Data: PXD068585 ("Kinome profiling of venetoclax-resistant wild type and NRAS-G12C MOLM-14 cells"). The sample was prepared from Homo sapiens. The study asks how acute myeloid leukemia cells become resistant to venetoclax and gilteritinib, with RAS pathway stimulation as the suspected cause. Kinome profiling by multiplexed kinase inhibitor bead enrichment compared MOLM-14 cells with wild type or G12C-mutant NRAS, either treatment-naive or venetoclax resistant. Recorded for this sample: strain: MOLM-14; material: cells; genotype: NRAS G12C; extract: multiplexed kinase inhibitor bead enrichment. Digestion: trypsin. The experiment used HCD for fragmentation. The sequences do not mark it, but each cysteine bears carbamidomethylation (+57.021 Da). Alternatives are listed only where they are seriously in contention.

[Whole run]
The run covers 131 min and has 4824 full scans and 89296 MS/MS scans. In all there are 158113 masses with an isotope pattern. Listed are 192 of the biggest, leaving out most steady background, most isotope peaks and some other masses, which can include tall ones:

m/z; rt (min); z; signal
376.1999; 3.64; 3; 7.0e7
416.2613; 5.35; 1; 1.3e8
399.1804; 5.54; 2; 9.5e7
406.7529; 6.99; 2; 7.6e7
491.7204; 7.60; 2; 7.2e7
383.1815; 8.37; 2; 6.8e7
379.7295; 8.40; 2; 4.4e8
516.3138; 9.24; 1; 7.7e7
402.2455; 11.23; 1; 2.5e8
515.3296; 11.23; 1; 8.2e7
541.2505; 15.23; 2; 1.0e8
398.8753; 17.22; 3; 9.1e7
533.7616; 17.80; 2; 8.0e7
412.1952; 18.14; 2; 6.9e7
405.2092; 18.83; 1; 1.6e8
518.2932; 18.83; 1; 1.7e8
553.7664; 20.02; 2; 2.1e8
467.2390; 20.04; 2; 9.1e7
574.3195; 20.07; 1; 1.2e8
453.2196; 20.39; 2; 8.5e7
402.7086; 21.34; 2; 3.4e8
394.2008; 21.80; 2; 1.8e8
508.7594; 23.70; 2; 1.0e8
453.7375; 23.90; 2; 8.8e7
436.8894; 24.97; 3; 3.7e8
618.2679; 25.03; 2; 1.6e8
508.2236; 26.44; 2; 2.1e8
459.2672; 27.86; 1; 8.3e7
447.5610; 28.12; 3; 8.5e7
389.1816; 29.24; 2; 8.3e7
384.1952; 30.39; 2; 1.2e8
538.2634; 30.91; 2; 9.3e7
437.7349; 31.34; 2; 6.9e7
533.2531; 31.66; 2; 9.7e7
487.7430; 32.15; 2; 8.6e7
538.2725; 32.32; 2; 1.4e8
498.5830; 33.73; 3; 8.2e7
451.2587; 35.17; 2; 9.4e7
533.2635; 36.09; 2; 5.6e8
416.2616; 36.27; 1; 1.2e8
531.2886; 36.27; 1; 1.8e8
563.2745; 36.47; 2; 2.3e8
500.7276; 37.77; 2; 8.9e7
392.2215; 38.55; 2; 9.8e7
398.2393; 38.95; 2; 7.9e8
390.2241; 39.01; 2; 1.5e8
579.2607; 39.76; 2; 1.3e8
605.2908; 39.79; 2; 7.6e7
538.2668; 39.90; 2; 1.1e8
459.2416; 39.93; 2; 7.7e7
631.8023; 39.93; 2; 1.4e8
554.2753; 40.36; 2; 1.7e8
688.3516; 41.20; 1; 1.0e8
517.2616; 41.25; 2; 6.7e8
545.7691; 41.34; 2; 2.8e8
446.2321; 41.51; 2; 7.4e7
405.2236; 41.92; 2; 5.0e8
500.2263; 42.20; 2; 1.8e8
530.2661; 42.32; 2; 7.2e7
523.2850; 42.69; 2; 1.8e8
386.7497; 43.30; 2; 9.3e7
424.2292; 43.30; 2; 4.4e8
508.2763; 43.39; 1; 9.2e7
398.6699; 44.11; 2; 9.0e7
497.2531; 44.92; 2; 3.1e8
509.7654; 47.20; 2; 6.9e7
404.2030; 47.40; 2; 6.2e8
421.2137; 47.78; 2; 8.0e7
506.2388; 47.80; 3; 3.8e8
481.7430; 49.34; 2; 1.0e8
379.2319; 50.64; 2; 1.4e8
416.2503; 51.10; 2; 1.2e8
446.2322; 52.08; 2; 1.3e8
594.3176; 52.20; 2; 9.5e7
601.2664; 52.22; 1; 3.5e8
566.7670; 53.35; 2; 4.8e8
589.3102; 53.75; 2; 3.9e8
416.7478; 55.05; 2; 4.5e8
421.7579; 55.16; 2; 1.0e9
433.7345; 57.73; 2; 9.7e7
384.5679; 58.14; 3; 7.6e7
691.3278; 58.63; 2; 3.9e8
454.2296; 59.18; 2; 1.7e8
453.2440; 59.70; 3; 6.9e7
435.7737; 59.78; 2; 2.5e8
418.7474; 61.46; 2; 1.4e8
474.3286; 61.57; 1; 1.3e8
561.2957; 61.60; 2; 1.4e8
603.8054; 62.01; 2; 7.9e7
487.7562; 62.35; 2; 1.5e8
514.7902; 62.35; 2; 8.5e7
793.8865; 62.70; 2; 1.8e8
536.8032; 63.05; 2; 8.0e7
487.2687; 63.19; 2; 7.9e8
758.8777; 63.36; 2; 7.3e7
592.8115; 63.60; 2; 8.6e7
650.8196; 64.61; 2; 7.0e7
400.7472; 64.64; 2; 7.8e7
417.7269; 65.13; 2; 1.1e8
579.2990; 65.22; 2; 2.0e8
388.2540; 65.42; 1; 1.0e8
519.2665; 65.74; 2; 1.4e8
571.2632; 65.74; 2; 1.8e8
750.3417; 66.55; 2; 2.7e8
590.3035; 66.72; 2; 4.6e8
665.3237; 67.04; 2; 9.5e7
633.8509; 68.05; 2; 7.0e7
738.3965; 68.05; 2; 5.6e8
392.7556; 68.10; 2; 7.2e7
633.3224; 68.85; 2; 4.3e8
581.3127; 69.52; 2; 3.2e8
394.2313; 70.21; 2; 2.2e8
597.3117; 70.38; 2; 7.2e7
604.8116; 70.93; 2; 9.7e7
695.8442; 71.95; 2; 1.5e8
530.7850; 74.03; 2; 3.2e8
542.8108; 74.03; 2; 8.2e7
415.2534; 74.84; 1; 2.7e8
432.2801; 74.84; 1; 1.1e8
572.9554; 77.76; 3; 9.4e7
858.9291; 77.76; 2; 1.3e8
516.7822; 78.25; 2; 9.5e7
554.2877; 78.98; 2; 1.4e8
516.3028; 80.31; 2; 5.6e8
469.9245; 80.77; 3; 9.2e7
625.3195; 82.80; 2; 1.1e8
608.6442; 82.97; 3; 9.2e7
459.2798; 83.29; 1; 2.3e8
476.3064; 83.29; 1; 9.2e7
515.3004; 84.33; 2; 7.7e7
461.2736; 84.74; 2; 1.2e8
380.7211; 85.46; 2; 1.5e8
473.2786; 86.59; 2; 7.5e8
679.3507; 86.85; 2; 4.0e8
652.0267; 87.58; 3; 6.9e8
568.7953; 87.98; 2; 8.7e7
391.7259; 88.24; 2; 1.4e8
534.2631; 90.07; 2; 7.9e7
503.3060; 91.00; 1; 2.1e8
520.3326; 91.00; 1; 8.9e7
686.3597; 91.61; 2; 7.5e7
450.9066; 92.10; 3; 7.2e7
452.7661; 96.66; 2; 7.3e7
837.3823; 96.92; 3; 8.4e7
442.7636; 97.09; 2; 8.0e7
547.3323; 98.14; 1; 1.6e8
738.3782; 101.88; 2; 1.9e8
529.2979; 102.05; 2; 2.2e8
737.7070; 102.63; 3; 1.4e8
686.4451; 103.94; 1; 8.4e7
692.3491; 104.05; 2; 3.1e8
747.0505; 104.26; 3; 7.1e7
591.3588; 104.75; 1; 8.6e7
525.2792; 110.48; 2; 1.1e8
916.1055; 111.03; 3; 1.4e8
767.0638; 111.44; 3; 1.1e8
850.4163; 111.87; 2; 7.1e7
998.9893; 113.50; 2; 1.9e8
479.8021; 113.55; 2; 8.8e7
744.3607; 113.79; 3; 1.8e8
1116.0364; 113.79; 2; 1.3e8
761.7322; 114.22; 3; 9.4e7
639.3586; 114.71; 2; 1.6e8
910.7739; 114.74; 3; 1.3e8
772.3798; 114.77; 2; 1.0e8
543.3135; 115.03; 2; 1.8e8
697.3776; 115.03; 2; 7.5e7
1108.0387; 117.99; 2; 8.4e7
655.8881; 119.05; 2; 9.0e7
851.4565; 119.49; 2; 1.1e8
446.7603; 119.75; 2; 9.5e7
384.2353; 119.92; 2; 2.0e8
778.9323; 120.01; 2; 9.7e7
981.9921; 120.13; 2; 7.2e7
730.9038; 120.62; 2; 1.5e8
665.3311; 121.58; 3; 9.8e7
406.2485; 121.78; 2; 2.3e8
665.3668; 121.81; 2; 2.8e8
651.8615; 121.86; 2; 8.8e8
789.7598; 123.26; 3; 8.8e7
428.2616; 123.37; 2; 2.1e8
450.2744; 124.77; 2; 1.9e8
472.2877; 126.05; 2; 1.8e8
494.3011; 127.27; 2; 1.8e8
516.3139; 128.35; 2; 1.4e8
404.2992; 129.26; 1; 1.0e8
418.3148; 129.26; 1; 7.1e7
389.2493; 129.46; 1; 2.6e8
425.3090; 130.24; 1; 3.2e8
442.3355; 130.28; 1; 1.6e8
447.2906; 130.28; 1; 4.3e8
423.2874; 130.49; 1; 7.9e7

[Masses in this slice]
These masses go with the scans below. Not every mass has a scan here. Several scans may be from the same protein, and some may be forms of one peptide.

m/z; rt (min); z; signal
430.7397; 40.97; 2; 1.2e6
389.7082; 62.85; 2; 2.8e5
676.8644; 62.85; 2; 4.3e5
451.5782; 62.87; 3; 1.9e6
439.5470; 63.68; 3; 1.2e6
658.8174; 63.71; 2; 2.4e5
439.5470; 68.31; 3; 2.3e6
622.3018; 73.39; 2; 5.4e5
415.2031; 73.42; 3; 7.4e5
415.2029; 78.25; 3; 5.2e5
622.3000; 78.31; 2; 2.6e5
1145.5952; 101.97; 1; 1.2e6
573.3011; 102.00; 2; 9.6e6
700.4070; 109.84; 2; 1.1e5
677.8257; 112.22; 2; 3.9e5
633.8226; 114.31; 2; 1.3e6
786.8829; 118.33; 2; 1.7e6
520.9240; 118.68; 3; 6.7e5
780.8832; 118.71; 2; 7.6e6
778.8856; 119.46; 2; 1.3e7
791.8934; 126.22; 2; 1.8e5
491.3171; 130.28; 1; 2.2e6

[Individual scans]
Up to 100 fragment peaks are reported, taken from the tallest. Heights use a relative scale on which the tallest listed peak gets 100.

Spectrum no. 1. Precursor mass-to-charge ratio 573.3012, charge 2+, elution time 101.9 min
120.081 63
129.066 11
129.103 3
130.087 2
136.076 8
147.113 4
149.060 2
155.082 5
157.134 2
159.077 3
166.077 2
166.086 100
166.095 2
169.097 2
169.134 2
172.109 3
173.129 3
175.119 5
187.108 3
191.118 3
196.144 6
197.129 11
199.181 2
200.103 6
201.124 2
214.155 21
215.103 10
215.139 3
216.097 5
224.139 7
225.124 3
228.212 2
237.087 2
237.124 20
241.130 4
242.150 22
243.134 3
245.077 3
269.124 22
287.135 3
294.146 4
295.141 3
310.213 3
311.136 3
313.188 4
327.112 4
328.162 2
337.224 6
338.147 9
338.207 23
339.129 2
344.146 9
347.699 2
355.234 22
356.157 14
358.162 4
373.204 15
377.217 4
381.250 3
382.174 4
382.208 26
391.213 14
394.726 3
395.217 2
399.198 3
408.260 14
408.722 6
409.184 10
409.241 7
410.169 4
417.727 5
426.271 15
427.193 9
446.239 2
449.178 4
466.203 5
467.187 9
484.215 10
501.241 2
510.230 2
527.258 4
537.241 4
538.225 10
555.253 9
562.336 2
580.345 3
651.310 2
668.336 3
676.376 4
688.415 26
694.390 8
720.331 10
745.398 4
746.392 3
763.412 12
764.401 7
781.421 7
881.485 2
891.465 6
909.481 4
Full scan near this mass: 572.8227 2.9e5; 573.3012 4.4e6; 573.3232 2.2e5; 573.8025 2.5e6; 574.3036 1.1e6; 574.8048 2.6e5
Leading candidate: QLLAPGNSAGAF
Probability: 0.99
Fragment assignments:
- 120.081: Imm-F
- 129.066: internal AG
- 155.082: internal PG
- 159.077: internal SA
- 166.086: y1
- 169.097: internal AP
- 200.103: internal AGA
- 214.155: a2
- 216.097: internal SAG
- 224.139: b2-H2O
- 225.124: b2-NH3
- 237.124: y2
- 242.150: b2
- 269.124: internal PGN
- 287.135: internal SAGA
- 294.146: y3
- 337.224: b3-H2O
- 338.207: b3-NH3
- 355.234: b3
- 356.157: internal PGNS
- 408.260: b4-H2O
- 409.241: b4-NH3
- 426.271: b4
- 427.193: internal PGNSA
- 484.215: internal PGNSAG
- 562.336: b6-H2O
- 580.345: b6
- 676.376: b7-H2O
- 694.390: b7
- 720.331: y8
- 763.412: b8-H2O
- 764.401: b8-NH3
- 781.421: b8
- 881.485: a10
- 891.465: b10-H2O
- 909.481: b10

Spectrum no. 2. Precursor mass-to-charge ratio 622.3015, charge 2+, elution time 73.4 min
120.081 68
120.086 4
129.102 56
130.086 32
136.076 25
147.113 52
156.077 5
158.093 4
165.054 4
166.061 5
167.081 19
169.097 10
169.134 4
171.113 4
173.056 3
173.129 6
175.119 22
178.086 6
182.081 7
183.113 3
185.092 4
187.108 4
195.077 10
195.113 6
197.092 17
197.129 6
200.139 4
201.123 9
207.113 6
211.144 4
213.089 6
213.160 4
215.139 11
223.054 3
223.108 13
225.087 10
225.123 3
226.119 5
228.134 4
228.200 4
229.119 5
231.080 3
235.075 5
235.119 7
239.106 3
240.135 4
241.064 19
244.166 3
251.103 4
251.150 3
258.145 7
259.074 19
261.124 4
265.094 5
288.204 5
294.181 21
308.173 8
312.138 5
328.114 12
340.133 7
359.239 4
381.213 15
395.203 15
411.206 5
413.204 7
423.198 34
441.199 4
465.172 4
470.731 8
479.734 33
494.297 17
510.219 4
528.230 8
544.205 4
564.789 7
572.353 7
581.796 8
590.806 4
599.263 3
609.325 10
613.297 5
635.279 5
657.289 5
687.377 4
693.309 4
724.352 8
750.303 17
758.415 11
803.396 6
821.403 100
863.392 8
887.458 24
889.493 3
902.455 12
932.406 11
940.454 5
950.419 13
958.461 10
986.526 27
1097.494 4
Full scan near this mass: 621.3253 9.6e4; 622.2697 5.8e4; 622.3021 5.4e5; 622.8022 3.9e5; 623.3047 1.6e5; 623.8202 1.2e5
Leading candidate: DGIHPDDLSFK
Probability: 0.99
Fragment assignments:
- 120.081: Imm-F
- 129.102: y1-H2O
- 130.086: y1-NH3
- 147.113: y1
- 171.113: internal GI
- 173.056: b2
- 173.129: internal LS-CO
- 183.113: internal LS-H2O
- 201.123: internal LS
- 229.119: internal DL
- 235.119: internal HP
- 251.150: internal IH
- 258.145: a3
- 294.181: y2
- 308.173: internal GIH
- 328.114: internal PDD
- 381.213: y3
- 395.203: a4
- 411.206: y7^2
- 423.198: b4
- 441.199: internal PDDL
- 465.172: internal HPDD
- 470.731: y8-H2O^2
- 479.734: y8^2
- 494.297: y4
- 528.230: internal PDDLS
- 564.789: y10^2
- 609.325: y5
- 613.297: p-H2O^2
- 635.279: b6
- 724.352: y6
- 750.303: b7
- 803.396: y7-H2O
- 821.403: y7
- 863.392: b8
- 932.406: b9-H2O
- 940.454: y8-H2O
- 950.419: b9
- 958.461: y8
- 1097.494: b10

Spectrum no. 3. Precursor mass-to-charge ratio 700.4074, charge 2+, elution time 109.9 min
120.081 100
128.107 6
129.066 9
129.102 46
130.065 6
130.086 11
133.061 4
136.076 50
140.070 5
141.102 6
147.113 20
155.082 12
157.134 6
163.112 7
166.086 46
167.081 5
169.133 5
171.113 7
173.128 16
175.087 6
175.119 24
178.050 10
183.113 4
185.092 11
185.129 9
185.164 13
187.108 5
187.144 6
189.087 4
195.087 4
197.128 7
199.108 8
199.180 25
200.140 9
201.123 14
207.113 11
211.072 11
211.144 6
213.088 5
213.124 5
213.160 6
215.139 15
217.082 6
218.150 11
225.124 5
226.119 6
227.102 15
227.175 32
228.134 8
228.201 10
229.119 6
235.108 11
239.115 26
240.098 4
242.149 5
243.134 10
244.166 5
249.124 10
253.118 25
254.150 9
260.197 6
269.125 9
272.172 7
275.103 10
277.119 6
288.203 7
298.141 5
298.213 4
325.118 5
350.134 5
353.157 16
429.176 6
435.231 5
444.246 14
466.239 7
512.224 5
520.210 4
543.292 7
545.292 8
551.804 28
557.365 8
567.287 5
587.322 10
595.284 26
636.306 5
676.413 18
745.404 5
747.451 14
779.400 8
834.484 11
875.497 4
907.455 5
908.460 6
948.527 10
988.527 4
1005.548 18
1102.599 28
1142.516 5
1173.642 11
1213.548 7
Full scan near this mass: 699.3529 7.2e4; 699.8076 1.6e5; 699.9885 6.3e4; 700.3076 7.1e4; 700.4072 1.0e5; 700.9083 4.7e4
Leading candidate: LLAPGNSAGAFLIR
Probability: 0.99
Fragment assignments:
- 120.081: Imm-F
- 175.119: y1
- 199.180: a2
- 226.119: internal APG
- 227.175: b2
- 269.125: internal PGN
- 288.203: y2
- 298.213: b3
- 543.292: y11-NH3^2
- 551.804: y11^2
- 587.322: y12^2
- 676.413: y6
- 747.451: y7
- 834.484: y8
- 948.527: y9
- 988.527: y10-NH3
- 1005.548: y10
- 1102.599: y11
- 1173.642: y12

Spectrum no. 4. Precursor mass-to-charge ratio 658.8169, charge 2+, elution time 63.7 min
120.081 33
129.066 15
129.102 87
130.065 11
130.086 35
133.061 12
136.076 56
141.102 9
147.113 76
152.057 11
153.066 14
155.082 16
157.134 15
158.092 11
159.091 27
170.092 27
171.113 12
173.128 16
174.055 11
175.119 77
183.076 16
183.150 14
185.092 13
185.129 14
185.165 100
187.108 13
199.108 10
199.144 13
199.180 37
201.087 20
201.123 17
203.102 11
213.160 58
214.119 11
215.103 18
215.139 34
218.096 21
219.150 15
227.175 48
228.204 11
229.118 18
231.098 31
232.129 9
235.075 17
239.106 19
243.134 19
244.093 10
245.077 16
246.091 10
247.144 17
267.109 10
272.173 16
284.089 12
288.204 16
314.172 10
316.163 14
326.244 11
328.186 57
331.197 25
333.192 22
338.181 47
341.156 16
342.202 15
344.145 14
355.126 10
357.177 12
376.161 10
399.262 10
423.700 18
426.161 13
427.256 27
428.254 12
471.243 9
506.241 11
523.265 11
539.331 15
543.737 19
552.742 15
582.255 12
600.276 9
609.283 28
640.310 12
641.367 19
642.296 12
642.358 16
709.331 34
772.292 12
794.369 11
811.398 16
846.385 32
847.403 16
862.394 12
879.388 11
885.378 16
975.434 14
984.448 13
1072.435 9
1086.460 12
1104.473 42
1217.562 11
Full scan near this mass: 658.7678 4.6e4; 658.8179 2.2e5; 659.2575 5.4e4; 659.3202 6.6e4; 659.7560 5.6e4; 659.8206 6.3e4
Leading candidate: VLEEHGEW[Trp->Kynurenin]WK
Probability: 0.90
Fragment assignments:
- 129.102: y1-H2O
- 130.086: y1-NH3
- 147.113: y1
- 159.091: Imm-W
- 185.165: a2
- 213.160: b2
- 316.163: y2-NH3
- 333.192: y2
- 342.202: b3
- 423.700: y6^2
- 471.243: b4
- 506.241: y3-NH3
- 523.265: y3
- 543.737: y8-H2O^2
- 552.742: y8^2
- 600.276: y9-H2O^2
- 609.283: y9^2
- 709.331: y5
- 794.369: b7
- 846.385: y6
- 975.434: y7
- 984.448: b8
- 1086.460: y8-H2O
- 1104.473: y8
- 1217.562: y9

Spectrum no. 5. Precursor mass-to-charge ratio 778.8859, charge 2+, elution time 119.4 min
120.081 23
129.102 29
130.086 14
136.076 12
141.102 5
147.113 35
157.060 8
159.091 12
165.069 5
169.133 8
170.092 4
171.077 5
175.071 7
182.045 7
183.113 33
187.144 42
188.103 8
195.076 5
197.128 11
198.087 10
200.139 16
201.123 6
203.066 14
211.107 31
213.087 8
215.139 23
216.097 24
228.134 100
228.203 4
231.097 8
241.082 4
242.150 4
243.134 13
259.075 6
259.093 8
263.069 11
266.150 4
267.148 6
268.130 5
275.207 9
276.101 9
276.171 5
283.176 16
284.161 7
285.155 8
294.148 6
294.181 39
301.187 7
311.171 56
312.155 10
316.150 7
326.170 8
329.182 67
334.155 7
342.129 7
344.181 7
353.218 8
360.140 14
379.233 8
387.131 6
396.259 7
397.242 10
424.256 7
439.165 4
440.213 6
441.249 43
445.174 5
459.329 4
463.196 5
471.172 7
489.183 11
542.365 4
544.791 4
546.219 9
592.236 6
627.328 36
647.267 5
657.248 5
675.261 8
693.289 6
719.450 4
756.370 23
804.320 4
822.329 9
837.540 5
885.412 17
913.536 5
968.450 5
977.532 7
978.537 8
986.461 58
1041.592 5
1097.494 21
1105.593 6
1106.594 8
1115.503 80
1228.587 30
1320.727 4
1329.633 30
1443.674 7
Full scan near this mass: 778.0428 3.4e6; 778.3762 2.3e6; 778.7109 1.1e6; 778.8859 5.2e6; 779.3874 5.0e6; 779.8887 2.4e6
Leading candidate: LNTLETEEWFFK
Probability: 0.99
Fragment assignments:
- 120.081: Imm-F
- 129.102: y1-H2O
- 130.086: y1-NH3
- 147.113: y1
- 159.091: Imm-W
- 187.144: internal TL-CO
- 188.103: internal NT-CO
- 197.128: internal TL-H2O
- 198.087: internal NT-H2O
- 200.139: a2
- 211.107: b2-NH3
- 213.087: internal ET-H2O
- 215.139: internal TL
- 216.097: internal NT
- 228.134: b2
- 231.097: internal ET
- 241.082: internal EE-H2O
- 243.134: internal LE
- 259.093: internal EE
- 276.171: y2-H2O
- 294.181: y2
- 301.187: a3
- 311.171: b3-H2O
- 312.155: b3-NH3
- 326.170: internal TLE-H2O
- 329.182: b3
- 334.155: internal WF
- 342.129: internal ETE-H2O
- 344.181: internal TLE
- 360.140: internal ETE
- 424.256: b4-H2O
- 441.249: y3
- 445.174: internal EEW
- 463.196: internal EWF
- 489.183: internal ETEE
- 546.219: internal TEEW
- 592.236: internal EEWF
- 627.328: y4
- 756.370: y5
- 885.412: y6
- 968.450: y7-H2O
- 986.461: y7
- 1097.494: y8-H2O
- 1115.503: y8
- 1228.587: y9
- 1329.633: y10
- 1443.674: y11
Further peaks fit a co-eluting peptide: SDLEM[Oxidation]QYETLQEELM[Oxidation]ALKK (3+, m/z 777.71): b2 203.066, y2 275.207, b3 316.150, y4 459.329, y6 719.450, y8 977.532, y9 1105.593

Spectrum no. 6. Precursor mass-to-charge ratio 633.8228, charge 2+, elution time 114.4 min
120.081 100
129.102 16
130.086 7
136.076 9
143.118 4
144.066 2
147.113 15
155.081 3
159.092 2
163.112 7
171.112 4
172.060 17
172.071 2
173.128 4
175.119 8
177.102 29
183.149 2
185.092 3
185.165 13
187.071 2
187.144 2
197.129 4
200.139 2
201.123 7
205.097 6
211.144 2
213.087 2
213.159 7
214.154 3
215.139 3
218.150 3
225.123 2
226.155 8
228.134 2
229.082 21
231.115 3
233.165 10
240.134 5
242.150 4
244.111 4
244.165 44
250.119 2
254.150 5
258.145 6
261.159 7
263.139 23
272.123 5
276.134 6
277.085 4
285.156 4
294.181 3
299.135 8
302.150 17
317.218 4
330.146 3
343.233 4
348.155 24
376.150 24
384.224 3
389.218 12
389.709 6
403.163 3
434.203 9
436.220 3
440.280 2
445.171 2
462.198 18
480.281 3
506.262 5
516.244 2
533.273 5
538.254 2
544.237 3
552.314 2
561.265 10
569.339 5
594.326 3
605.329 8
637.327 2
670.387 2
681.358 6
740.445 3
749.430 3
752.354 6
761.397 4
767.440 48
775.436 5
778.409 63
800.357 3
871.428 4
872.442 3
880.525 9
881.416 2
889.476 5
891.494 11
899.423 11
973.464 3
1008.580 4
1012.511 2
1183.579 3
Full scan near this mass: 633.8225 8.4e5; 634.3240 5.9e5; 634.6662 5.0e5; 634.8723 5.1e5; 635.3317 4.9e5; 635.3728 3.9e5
Leading candidate: [Acetyl]-EGFIPSNYVAK
Probability: 0.90
Fragment assignments:
- 120.081: Imm-F
- 129.102: y1-H2O
- 130.086: y1-NH3
- 136.076: Imm-Y
- 144.066: a1
- 147.113: y1
- 172.060: b1
- 200.139: y2-H2O
- 201.123: y2-NH3
- 218.150: y2
- 229.082: b2
- 299.135: internal PSN
- 317.218: y3
- 348.155: a3
- 376.150: b3
- 389.709: y7^2
- 462.198: internal PSNY
- 480.281: y4
- 561.265: internal PSNYV
- 594.326: y5
- 681.358: y6
- 778.409: y7
- 891.494: y8

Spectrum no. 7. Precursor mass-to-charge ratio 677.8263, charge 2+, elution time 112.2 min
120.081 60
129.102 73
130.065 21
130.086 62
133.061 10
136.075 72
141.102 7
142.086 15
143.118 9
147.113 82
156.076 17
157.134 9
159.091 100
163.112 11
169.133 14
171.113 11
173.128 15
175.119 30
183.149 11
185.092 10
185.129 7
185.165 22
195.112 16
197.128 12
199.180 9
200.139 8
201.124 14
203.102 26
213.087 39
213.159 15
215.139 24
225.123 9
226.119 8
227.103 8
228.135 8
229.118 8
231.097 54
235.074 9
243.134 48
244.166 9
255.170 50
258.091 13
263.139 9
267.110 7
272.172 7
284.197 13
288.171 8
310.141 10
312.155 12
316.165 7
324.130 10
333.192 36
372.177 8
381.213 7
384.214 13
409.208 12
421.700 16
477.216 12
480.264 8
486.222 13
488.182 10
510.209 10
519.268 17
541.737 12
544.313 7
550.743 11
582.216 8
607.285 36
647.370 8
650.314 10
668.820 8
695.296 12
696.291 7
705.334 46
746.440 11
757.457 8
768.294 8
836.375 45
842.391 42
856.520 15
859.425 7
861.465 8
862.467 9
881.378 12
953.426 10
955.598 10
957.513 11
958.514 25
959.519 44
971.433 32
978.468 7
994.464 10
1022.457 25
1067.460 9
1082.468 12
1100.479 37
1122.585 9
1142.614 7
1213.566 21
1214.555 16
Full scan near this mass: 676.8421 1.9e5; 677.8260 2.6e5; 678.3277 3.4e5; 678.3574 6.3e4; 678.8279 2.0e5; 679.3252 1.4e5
Relative to scan 4, this peptide measures about 38.02 Da heavier. Recurring here: that scan's y1 and y2. Shifted by that mass: scan 4's b8 to 1022.457.
Leading candidate: [Acetyl]-VLEEHGEWWK
Probability: 0.85
Next best: another sequence or form, 0.15
Fragment assignments:
- 129.102: y1-H2O
- 130.086: y1-NH3
- 142.086: b1
- 147.113: y1
- 159.091: Imm-W
- 215.139: internal LE-CO
- 225.123: internal LE-H2O
- 243.134: internal LE
- 255.170: b2
- 267.110: internal EH
- 316.165: y2-NH3
- 324.130: internal EHG
- 333.192: y2
- 372.177: internal LEE
- 384.214: b3
- 421.700: y6^2
- 477.216: y7-H2O^2
- 486.222: y7^2
- 510.209: internal HGEW
- 519.268: y3
- 541.737: y8-H2O^2
- 550.743: y8^2
- 607.285: y9^2
- 650.314: b5
- 668.820: p-H2O^2
- 705.334: y5
- 836.375: b7
- 842.391: y6
- 953.426: y7-H2O
- 971.433: y7
- 994.464: a8
- 1022.457: b8
- 1082.468: y8-H2O
- 1100.479: y8
- 1213.566: y9

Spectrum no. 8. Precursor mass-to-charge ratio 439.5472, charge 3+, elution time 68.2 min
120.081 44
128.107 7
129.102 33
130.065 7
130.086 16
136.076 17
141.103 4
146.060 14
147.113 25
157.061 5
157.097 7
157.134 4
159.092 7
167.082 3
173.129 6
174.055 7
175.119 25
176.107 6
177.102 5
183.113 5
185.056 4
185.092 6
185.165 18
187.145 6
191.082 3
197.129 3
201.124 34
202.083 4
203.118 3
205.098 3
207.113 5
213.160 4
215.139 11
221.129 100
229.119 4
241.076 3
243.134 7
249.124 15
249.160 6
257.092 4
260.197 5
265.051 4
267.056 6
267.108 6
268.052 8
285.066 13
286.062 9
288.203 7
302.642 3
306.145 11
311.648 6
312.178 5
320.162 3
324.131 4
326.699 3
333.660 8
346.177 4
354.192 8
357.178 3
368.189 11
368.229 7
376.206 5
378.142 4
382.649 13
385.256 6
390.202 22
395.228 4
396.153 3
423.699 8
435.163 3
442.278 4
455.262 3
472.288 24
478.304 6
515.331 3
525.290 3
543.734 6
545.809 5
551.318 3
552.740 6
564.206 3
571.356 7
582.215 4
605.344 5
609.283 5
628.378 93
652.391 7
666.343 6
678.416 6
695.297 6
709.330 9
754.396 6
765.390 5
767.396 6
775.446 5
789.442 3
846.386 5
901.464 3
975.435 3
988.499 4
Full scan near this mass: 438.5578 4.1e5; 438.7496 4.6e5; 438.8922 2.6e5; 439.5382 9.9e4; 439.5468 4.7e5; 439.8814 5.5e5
Leading candidate: VLEEHGEWW[Trp->Kynurenin]K
Probability: 0.30
Next best: VLEEHGEW[Trp->Kynurenin]WK, 0.05; another sequence or form, 0.65
Fragment assignments (top candidate):
- 129.102: y1-H2O
- 130.086: y1-NH3
- 147.113: y1
- 159.092: Imm-W
- 185.165: a2
- 213.160: b2
- 320.162: y2-NH3
- 423.699: y6^2
- 543.734: y8-H2O^2
- 552.740: y8^2
- 609.283: y9^2
- 709.330: y5
- 846.386: y6
- 975.435: y7

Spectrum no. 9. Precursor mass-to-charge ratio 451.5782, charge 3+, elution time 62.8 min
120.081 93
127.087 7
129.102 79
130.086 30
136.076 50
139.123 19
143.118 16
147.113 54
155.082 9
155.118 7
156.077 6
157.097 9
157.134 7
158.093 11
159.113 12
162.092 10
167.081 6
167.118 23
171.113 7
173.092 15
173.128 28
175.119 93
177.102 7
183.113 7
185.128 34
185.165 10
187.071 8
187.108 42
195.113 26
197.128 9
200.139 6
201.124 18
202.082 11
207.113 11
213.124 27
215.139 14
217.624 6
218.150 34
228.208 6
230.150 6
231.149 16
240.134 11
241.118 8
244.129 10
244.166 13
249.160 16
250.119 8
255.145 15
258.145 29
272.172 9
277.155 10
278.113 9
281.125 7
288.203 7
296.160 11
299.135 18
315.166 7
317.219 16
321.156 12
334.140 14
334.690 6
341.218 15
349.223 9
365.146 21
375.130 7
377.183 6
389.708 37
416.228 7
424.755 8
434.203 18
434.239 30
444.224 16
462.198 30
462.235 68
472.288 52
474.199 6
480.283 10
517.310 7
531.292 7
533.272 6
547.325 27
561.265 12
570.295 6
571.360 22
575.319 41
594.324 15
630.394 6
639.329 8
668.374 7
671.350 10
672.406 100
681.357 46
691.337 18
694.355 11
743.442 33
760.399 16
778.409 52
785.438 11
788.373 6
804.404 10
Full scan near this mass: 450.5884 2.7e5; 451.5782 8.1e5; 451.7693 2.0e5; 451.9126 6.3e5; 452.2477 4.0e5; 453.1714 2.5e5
Compared with scan 6, the neutral mass is about 86.08 Da heavier. Recurring here: scan 6's y1, y2, y3, y4, y5, y6, y7 and y7^2. Shifted by that mass: that scan's b1 to 258.145 (b2 here), b2 to 315.166 (b3 here), b3 to 462.235 (b4 here).
Leading candidate: KEGFIPSNYVAK
Probability: 0.99
Fragment assignments:
- 120.081: Imm-F
- 129.102: y1-H2O
- 130.086: y1-NH3
- 136.076: Imm-Y
- 147.113: y1
- 159.113: y3^2
- 200.139: y2-H2O
- 201.124: y2-NH3
- 218.150: y2
- 230.150: a2
- 240.134: b2-H2O
- 241.118: b2-NH3
- 258.145: b2
- 281.125: internal PSN-H2O
- 299.135: internal PSN
- 315.166: b3
- 317.219: y3
- 334.140: internal EGF
- 365.146: internal SNY
- 377.183: internal NYV
- 389.708: y7^2
- 434.239: a4
- 444.224: b4-H2O
- 462.198: internal PSNY
- 462.235: b4
- 480.283: y4
- 547.325: a5
- 561.265: internal PSNYV
- 575.319: b5
- 594.324: y5
- 681.357: y6
- 760.399: y7-H2O
- 778.409: y7

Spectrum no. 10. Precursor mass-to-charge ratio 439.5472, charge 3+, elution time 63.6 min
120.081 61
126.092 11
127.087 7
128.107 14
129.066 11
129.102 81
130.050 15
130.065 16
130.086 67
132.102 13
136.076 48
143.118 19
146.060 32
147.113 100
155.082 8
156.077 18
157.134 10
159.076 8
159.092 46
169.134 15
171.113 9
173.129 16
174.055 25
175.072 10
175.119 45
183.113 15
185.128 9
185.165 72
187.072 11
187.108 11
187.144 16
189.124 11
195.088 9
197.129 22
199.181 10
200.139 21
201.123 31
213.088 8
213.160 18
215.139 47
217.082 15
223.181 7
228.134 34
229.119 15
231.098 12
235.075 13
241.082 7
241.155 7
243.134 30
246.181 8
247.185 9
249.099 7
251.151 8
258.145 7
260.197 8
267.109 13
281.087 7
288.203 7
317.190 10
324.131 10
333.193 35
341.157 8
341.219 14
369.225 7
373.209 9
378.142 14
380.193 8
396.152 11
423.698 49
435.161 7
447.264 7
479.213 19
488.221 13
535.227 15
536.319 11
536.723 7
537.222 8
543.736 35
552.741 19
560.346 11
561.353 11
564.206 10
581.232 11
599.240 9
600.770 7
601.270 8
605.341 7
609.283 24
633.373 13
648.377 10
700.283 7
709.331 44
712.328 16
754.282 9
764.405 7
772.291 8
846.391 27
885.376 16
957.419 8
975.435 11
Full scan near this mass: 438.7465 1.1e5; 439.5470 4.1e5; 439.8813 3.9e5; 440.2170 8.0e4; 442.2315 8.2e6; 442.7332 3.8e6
The same neutral mass as scan 4, at another charge and at about the same time. Shared peaks include that scan's y1, y2, y5, y6, y6^2, y7, y8^2 and y9^2.
Leading candidate: VLEEHGEW[Trp->Kynurenin]WK
Probability: 0.85
Next best: another sequence or form, 0.15
Fragment assignments:
- 129.102: y1-H2O
- 130.086: y1-NH3
- 147.113: y1
- 159.092: Imm-W
- 185.165: a2
- 213.160: b2
- 324.131: internal EHG
- 333.193: y2
- 378.142: internal EEH-H2O
- 396.152: internal EEH
- 423.698: y6^2
- 479.213: y7-H2O^2
- 488.221: y7^2
- 543.736: y8-H2O^2
- 552.741: y8^2
- 600.770: y9-NH3^2
- 601.270: y9-NH3^2 13C
- 609.283: y9^2
- 709.331: y5
- 846.391: y6
- 957.419: y7-H2O
- 975.435: y7

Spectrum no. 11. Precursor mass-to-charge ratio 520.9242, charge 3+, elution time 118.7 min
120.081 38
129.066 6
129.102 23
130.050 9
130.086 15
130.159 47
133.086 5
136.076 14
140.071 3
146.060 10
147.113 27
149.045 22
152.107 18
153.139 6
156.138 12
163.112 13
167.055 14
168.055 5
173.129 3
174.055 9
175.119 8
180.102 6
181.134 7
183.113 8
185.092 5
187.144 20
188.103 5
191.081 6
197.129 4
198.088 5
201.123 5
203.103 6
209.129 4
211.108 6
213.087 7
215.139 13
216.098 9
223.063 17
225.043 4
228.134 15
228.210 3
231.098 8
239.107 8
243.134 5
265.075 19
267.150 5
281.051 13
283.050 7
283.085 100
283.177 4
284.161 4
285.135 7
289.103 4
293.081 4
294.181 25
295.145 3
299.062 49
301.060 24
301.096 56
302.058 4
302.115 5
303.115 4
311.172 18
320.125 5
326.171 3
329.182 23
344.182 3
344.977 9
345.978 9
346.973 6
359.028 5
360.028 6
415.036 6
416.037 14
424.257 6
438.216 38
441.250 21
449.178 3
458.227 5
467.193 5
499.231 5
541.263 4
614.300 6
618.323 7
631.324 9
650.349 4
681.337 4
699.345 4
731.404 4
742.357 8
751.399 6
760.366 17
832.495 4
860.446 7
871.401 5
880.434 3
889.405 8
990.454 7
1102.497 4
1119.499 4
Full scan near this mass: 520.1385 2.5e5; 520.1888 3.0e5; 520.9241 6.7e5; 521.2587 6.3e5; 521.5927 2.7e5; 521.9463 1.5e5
Relative to scan 5, this peptide measures about 3.99 Da heavier. Shared peaks include scan 5's b2, b3, y1, y2 and y3. Shifted by that mass: that scan's y4 to 631.324, y5 to 760.366, y6 to 889.405, y7 to 990.454, y8 to 1119.499.
Leading candidate: LNTLETEEW[Trp->Kynurenin]FFK
Probability: 0.90
Fragment assignments:
- 120.081: Imm-F
- 129.102: y1-H2O
- 130.086: y1-NH3
- 147.113: y1
- 211.108: b2-NH3
- 228.134: b2
- 294.181: y2
- 311.172: b3-H2O
- 326.171: internal TLE-H2O
- 329.182: b3
- 344.182: internal TLE
- 424.257: b4-H2O
- 441.250: y3
- 458.227: internal NTLE
- 467.193: internal EW[Trp->Kynurenin]F
- 614.300: y4-NH3
- 631.324: y4
- 742.357: y5-H2O
- 760.366: y5
- 871.401: y6-H2O
- 889.405: y6
- 990.454: y7
- 1102.497: b9-H2O
- 1119.499: y8

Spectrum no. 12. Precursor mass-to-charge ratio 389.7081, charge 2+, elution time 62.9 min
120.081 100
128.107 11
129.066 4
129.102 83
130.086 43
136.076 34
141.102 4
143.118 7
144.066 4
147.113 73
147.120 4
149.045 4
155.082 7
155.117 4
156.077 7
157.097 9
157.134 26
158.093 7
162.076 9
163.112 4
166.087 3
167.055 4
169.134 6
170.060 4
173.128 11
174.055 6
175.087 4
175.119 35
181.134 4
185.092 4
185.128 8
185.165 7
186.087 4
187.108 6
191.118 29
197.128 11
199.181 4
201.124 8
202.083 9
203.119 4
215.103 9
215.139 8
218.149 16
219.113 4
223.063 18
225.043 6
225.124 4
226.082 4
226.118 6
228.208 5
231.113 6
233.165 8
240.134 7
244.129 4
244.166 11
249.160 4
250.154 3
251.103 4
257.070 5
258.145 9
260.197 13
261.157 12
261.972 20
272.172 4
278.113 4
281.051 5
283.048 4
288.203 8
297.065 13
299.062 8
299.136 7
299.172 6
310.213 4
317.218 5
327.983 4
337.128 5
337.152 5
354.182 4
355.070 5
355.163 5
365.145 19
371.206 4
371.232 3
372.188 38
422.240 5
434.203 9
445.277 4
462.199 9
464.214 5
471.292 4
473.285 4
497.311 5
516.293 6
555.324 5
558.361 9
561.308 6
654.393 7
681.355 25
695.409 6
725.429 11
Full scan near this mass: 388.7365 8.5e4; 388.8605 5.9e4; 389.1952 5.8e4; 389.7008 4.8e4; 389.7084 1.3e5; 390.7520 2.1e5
Compared with scan 9, this peptide measures about 574.31 Da lighter. The two peak together, so the shorter may have broken off the longer in the ion source. Shared peaks include that scan's y1, y2, y3 and y6.
Leading candidate: PSNYVAK
Probability: 0.98
Fragment assignments:
- 129.102: y1-H2O
- 130.086: y1-NH3
- 136.076: Imm-Y
- 147.113: y1
- 157.097: a2
- 185.092: b2
- 201.124: y2-NH3
- 218.149: y2
- 299.136: b3
- 317.218: y3
- 365.145: internal SNY
- 434.203: a4
- 462.199: b4
- 464.214: internal SNYV
- 681.355: y6

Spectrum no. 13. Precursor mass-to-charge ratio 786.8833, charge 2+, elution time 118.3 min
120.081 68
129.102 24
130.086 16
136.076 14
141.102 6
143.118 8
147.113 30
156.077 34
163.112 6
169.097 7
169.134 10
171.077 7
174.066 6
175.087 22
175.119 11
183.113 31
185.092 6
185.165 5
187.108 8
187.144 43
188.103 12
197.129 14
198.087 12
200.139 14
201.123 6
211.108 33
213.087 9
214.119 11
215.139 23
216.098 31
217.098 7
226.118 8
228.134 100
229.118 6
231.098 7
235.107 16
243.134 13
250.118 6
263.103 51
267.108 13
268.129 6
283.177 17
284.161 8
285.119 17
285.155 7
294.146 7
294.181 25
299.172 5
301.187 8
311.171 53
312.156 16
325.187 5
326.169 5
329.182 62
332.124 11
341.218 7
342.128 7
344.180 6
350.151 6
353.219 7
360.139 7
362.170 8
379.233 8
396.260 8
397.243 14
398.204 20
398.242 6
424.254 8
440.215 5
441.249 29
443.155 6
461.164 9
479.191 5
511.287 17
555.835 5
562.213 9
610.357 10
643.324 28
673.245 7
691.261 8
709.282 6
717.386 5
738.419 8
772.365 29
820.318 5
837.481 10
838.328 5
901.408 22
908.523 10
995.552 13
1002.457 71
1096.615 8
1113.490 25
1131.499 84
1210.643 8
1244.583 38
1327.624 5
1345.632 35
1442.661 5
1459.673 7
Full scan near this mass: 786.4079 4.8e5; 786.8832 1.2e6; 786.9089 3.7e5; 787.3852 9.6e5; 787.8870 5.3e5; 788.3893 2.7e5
Against scan 5, the neutral mass is about 15.99 Da heavier. Shared peaks include that scan's b2, b3, y1, y2 and y3. Shifted by that mass: scan 5's y4 to 643.324, y5 to 772.365, y6 to 901.408, y7 to 1002.457, y8 to 1131.499.
Leading candidate: LNTLETEEW[Oxidation]FFK
Probability: 0.90
Fragment assignments:
- 120.081: Imm-F
- 129.102: y1-H2O
- 130.086: y1-NH3
- 147.113: y1
- 187.144: internal TL-CO
- 188.103: internal NT-CO
- 197.129: internal TL-H2O
- 198.087: internal NT-H2O
- 200.139: a2
- 211.108: b2-NH3
- 213.087: internal ET-H2O
- 215.139: internal TL
- 216.098: internal NT
- 228.134: b2
- 231.098: internal ET
- 243.134: internal LE
- 294.181: y2
- 301.187: a3
- 311.171: b3-H2O
- 312.156: b3-NH3
- 326.169: internal TLE-H2O
- 329.182: b3
- 332.124: internal EW[Oxidation]
- 342.128: internal ETE-H2O
- 344.180: internal TLE
- 350.151: internal W[Oxidation]F
- 360.139: internal ETE
- 424.254: b4-H2O
- 441.249: y3
- 443.155: internal EEW[Oxidation]-H2O
- 461.164: internal EEW[Oxidation]
- 479.191: internal EW[Oxidation]F
- 562.213: internal TEEW[Oxidation]
- 643.324: y4
- 772.365: y5
- 901.408: y6
- 1002.457: y7
- 1113.490: y8-H2O
- 1131.499: y8
- 1244.583: y9
- 1327.624: y10-H2O
- 1345.632: y10
- 1459.673: y11

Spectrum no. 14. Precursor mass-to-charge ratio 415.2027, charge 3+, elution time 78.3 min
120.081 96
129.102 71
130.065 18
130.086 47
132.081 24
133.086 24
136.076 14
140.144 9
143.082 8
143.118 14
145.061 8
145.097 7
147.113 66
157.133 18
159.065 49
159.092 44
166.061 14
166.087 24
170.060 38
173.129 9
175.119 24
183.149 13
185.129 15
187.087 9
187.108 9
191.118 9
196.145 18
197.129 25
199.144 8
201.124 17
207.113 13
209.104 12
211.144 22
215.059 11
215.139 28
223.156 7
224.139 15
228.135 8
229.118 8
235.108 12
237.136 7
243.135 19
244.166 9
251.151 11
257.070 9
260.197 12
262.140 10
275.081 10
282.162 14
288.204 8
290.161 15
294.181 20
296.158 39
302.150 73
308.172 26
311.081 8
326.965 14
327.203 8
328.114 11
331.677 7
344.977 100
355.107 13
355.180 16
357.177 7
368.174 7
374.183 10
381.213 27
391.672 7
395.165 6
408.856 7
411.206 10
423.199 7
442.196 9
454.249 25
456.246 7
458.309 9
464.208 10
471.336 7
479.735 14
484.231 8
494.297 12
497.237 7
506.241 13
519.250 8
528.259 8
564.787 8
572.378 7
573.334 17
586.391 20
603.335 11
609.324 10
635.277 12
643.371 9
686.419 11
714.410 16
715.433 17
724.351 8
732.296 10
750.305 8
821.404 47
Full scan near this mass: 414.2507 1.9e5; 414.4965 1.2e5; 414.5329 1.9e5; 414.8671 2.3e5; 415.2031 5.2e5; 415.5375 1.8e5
The same neutral mass as scan 2, at another charge, but 5 min later. The peaks in common include that scan's y3, y4, y5, y6, y7, y7^2, y8^2 and y10^2.
Leading candidate: DGIHPDDLSFK
Probability: 0.99
Fragment assignments:
- 120.081: Imm-F
- 129.102: y1-H2O
- 130.086: y1-NH3
- 145.061: a2
- 147.113: y1
- 294.181: y2
- 296.158: y5-H2O^2
- 308.172: internal GIH
- 328.114: internal PDD
- 381.213: y3
- 411.206: y7^2
- 423.199: b4
- 479.735: y8^2
- 494.297: y4
- 564.787: y10^2
- 609.324: y5
- 635.277: b6
- 724.351: y6
- 732.296: b7-H2O
- 750.305: b7
- 821.404: y7

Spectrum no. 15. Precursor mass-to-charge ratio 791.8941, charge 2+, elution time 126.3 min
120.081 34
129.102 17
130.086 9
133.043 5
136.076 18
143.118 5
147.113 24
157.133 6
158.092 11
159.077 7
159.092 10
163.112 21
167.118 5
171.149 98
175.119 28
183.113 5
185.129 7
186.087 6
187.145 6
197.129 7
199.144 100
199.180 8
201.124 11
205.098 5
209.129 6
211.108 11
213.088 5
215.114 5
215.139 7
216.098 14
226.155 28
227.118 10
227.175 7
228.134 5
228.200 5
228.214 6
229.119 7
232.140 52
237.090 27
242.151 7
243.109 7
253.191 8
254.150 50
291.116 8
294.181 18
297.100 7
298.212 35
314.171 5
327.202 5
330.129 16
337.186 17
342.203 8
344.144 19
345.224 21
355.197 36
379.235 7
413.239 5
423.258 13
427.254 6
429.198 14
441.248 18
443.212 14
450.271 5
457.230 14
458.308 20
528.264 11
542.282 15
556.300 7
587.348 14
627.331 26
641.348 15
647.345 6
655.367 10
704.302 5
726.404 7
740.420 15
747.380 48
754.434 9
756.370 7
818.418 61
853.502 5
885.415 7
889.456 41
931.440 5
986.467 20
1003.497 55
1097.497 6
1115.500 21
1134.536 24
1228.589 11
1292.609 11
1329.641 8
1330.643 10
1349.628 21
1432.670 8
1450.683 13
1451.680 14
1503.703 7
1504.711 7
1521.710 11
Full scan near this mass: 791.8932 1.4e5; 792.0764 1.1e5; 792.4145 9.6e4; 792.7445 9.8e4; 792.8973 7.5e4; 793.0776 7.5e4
Against scan 5, the neutral mass is about 26.02 Da heavier. Shared peaks include scan 5's y3, y4, y5, y6, y7, y8, y9 and y10. Shifted by that mass: that scan's b2 to 254.150, b3 to 355.197.
Leading candidate: [Delta:H(2)C(2)]-LNTLETEEWFFK
Probability: 0.85
Next best: another sequence or form, 0.15
Fragment assignments:
- 120.081: Imm-F
- 129.102: y1-H2O
- 130.086: y1-NH3
- 147.113: y1
- 159.092: Imm-W
- 226.155: a2
- 254.150: b2
- 294.181: y2
- 327.202: a3
- 337.186: b3-H2O
- 355.197: b3
- 441.248: y3
- 443.212: y6^2
- 450.271: b4-H2O
- 627.331: y4
- 756.370: y5
- 885.415: y6
- 986.467: y7
- 1097.497: y8-H2O
- 1115.500: y8
- 1228.589: y9
- 1329.641: y10
- 1330.643: y10 13C

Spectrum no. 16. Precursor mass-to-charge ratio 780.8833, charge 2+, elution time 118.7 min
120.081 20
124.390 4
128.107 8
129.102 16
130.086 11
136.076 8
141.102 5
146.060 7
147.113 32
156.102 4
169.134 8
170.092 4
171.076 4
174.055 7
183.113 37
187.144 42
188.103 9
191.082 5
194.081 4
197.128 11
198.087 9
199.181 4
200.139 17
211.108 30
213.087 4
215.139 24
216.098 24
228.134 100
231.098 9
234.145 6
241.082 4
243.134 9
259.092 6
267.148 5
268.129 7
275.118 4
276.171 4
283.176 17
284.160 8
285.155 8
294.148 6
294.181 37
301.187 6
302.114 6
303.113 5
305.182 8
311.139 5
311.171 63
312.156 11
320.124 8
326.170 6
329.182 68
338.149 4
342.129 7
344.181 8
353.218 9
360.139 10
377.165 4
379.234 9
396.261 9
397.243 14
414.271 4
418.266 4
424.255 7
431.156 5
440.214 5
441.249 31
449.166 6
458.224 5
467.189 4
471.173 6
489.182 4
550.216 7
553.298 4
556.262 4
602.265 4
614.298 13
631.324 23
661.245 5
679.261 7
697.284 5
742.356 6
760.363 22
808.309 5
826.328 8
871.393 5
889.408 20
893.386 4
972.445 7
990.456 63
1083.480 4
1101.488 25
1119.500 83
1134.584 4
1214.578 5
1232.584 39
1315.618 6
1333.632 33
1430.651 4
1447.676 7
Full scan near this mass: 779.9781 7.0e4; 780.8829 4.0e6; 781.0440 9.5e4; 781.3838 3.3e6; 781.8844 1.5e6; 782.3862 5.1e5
The same neutral mass as scan 11, in a different charge state and at about the same time. The peaks in common include that scan's y1, y2, y3, y4, y5, y6, y7 and y8.
Leading candidate: LNTLETEEW[Trp->Kynurenin]FFK
Probability: 0.90
Fragment assignments:
- 120.081: Imm-F
- 129.102: y1-H2O
- 130.086: y1-NH3
- 147.113: y1
- 187.144: internal TL-CO
- 188.103: internal NT-CO
- 197.128: internal TL-H2O
- 198.087: internal NT-H2O
- 200.139: a2
- 211.108: b2-NH3
- 213.087: internal ET-H2O
- 215.139: internal TL
- 216.098: internal NT
- 228.134: b2
- 231.098: internal ET
- 241.082: internal EE-H2O
- 243.134: internal LE
- 259.092: internal EE
- 276.171: y2-H2O
- 294.181: y2
- 301.187: a3
- 302.114: internal EW[Trp->Kynurenin]-H2O
- 311.171: b3-H2O
- 312.156: b3-NH3
- 320.124: internal EW[Trp->Kynurenin]
- 326.170: internal TLE-H2O
- 329.182: b3
- 338.149: internal W[Trp->Kynurenin]F
- 342.129: internal ETE-H2O
- 344.181: internal TLE
- 360.139: internal ETE
- 424.255: b4-H2O
- 431.156: internal EEW[Trp->Kynurenin]-H2O
- 441.249: y3
- 449.166: internal EEW[Trp->Kynurenin]
- 458.224: internal NTLE
- 467.189: internal EW[Trp->Kynurenin]F
- 489.182: internal ETEE
- 550.216: internal TEEW[Trp->Kynurenin]
- 553.298: b5-H2O
- 614.298: y4-NH3
- 631.324: y4
- 742.356: y5-H2O
- 760.363: y5
- 871.393: y6-H2O
- 889.408: y6
- 972.445: y7-H2O
- 990.456: y7
- 1101.488: y8-H2O
- 1119.500: y8
- 1214.578: y9-H2O
- 1232.584: y9
- 1315.618: y10-H2O
- 1333.632: y10
- 1430.651: y11-NH3
- 1447.676: y11

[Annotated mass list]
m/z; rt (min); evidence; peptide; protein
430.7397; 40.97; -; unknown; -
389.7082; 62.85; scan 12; PSNYVAK; LYN
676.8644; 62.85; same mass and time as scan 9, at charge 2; KEGFIPSNYVAK; LYN
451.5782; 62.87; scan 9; KEGFIPSNYVAK; LYN
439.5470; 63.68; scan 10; VLEEHGEW[Trp->Kynurenin]WK; LYN
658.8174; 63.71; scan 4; VLEEHGEW[Trp->Kynurenin]WK; LYN
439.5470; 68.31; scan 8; VLEEHGEWW[Trp->Kynurenin]K (only a guess); LYN, if the peptide is right
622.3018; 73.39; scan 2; DGIHPDDLSFK; LYN
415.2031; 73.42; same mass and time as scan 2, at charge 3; DGIHPDDLSFK; LYN
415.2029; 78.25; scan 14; DGIHPDDLSFK; LYN
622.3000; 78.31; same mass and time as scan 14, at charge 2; DGIHPDDLSFK; LYN
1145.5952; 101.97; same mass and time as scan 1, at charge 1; QLLAPGNSAGAF; LYN
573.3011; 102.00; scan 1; QLLAPGNSAGAF; LYN
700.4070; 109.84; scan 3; LLAPGNSAGAFLIR; LYN
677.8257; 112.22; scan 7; [Acetyl]-VLEEHGEWWK; LYN
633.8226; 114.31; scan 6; [Acetyl]-EGFIPSNYVAK; LYN
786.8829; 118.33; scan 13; LNTLETEEW[Oxidation]FFK; LYN
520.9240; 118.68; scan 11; LNTLETEEW[Trp->Kynurenin]FFK; LYN
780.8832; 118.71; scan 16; LNTLETEEW[Trp->Kynurenin]FFK; LYN
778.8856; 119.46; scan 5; LNTLETEEWFFK; LYN
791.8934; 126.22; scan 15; [Delta:H(2)C(2)]-LNTLETEEWFFK; LYN
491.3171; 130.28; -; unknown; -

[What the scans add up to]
- Scans 1, 2, 3, 4, 5, 6, 7, 9, 10, 11, 12, 13, 14, 15 and 16: 8 peptides of Tyrosine-protein kinase Lyn (LYN, P07948). These scans cover residues 75-85, 92-101, 109-132 and 142-156 of its 512 residues. Scan 8 may belong here too.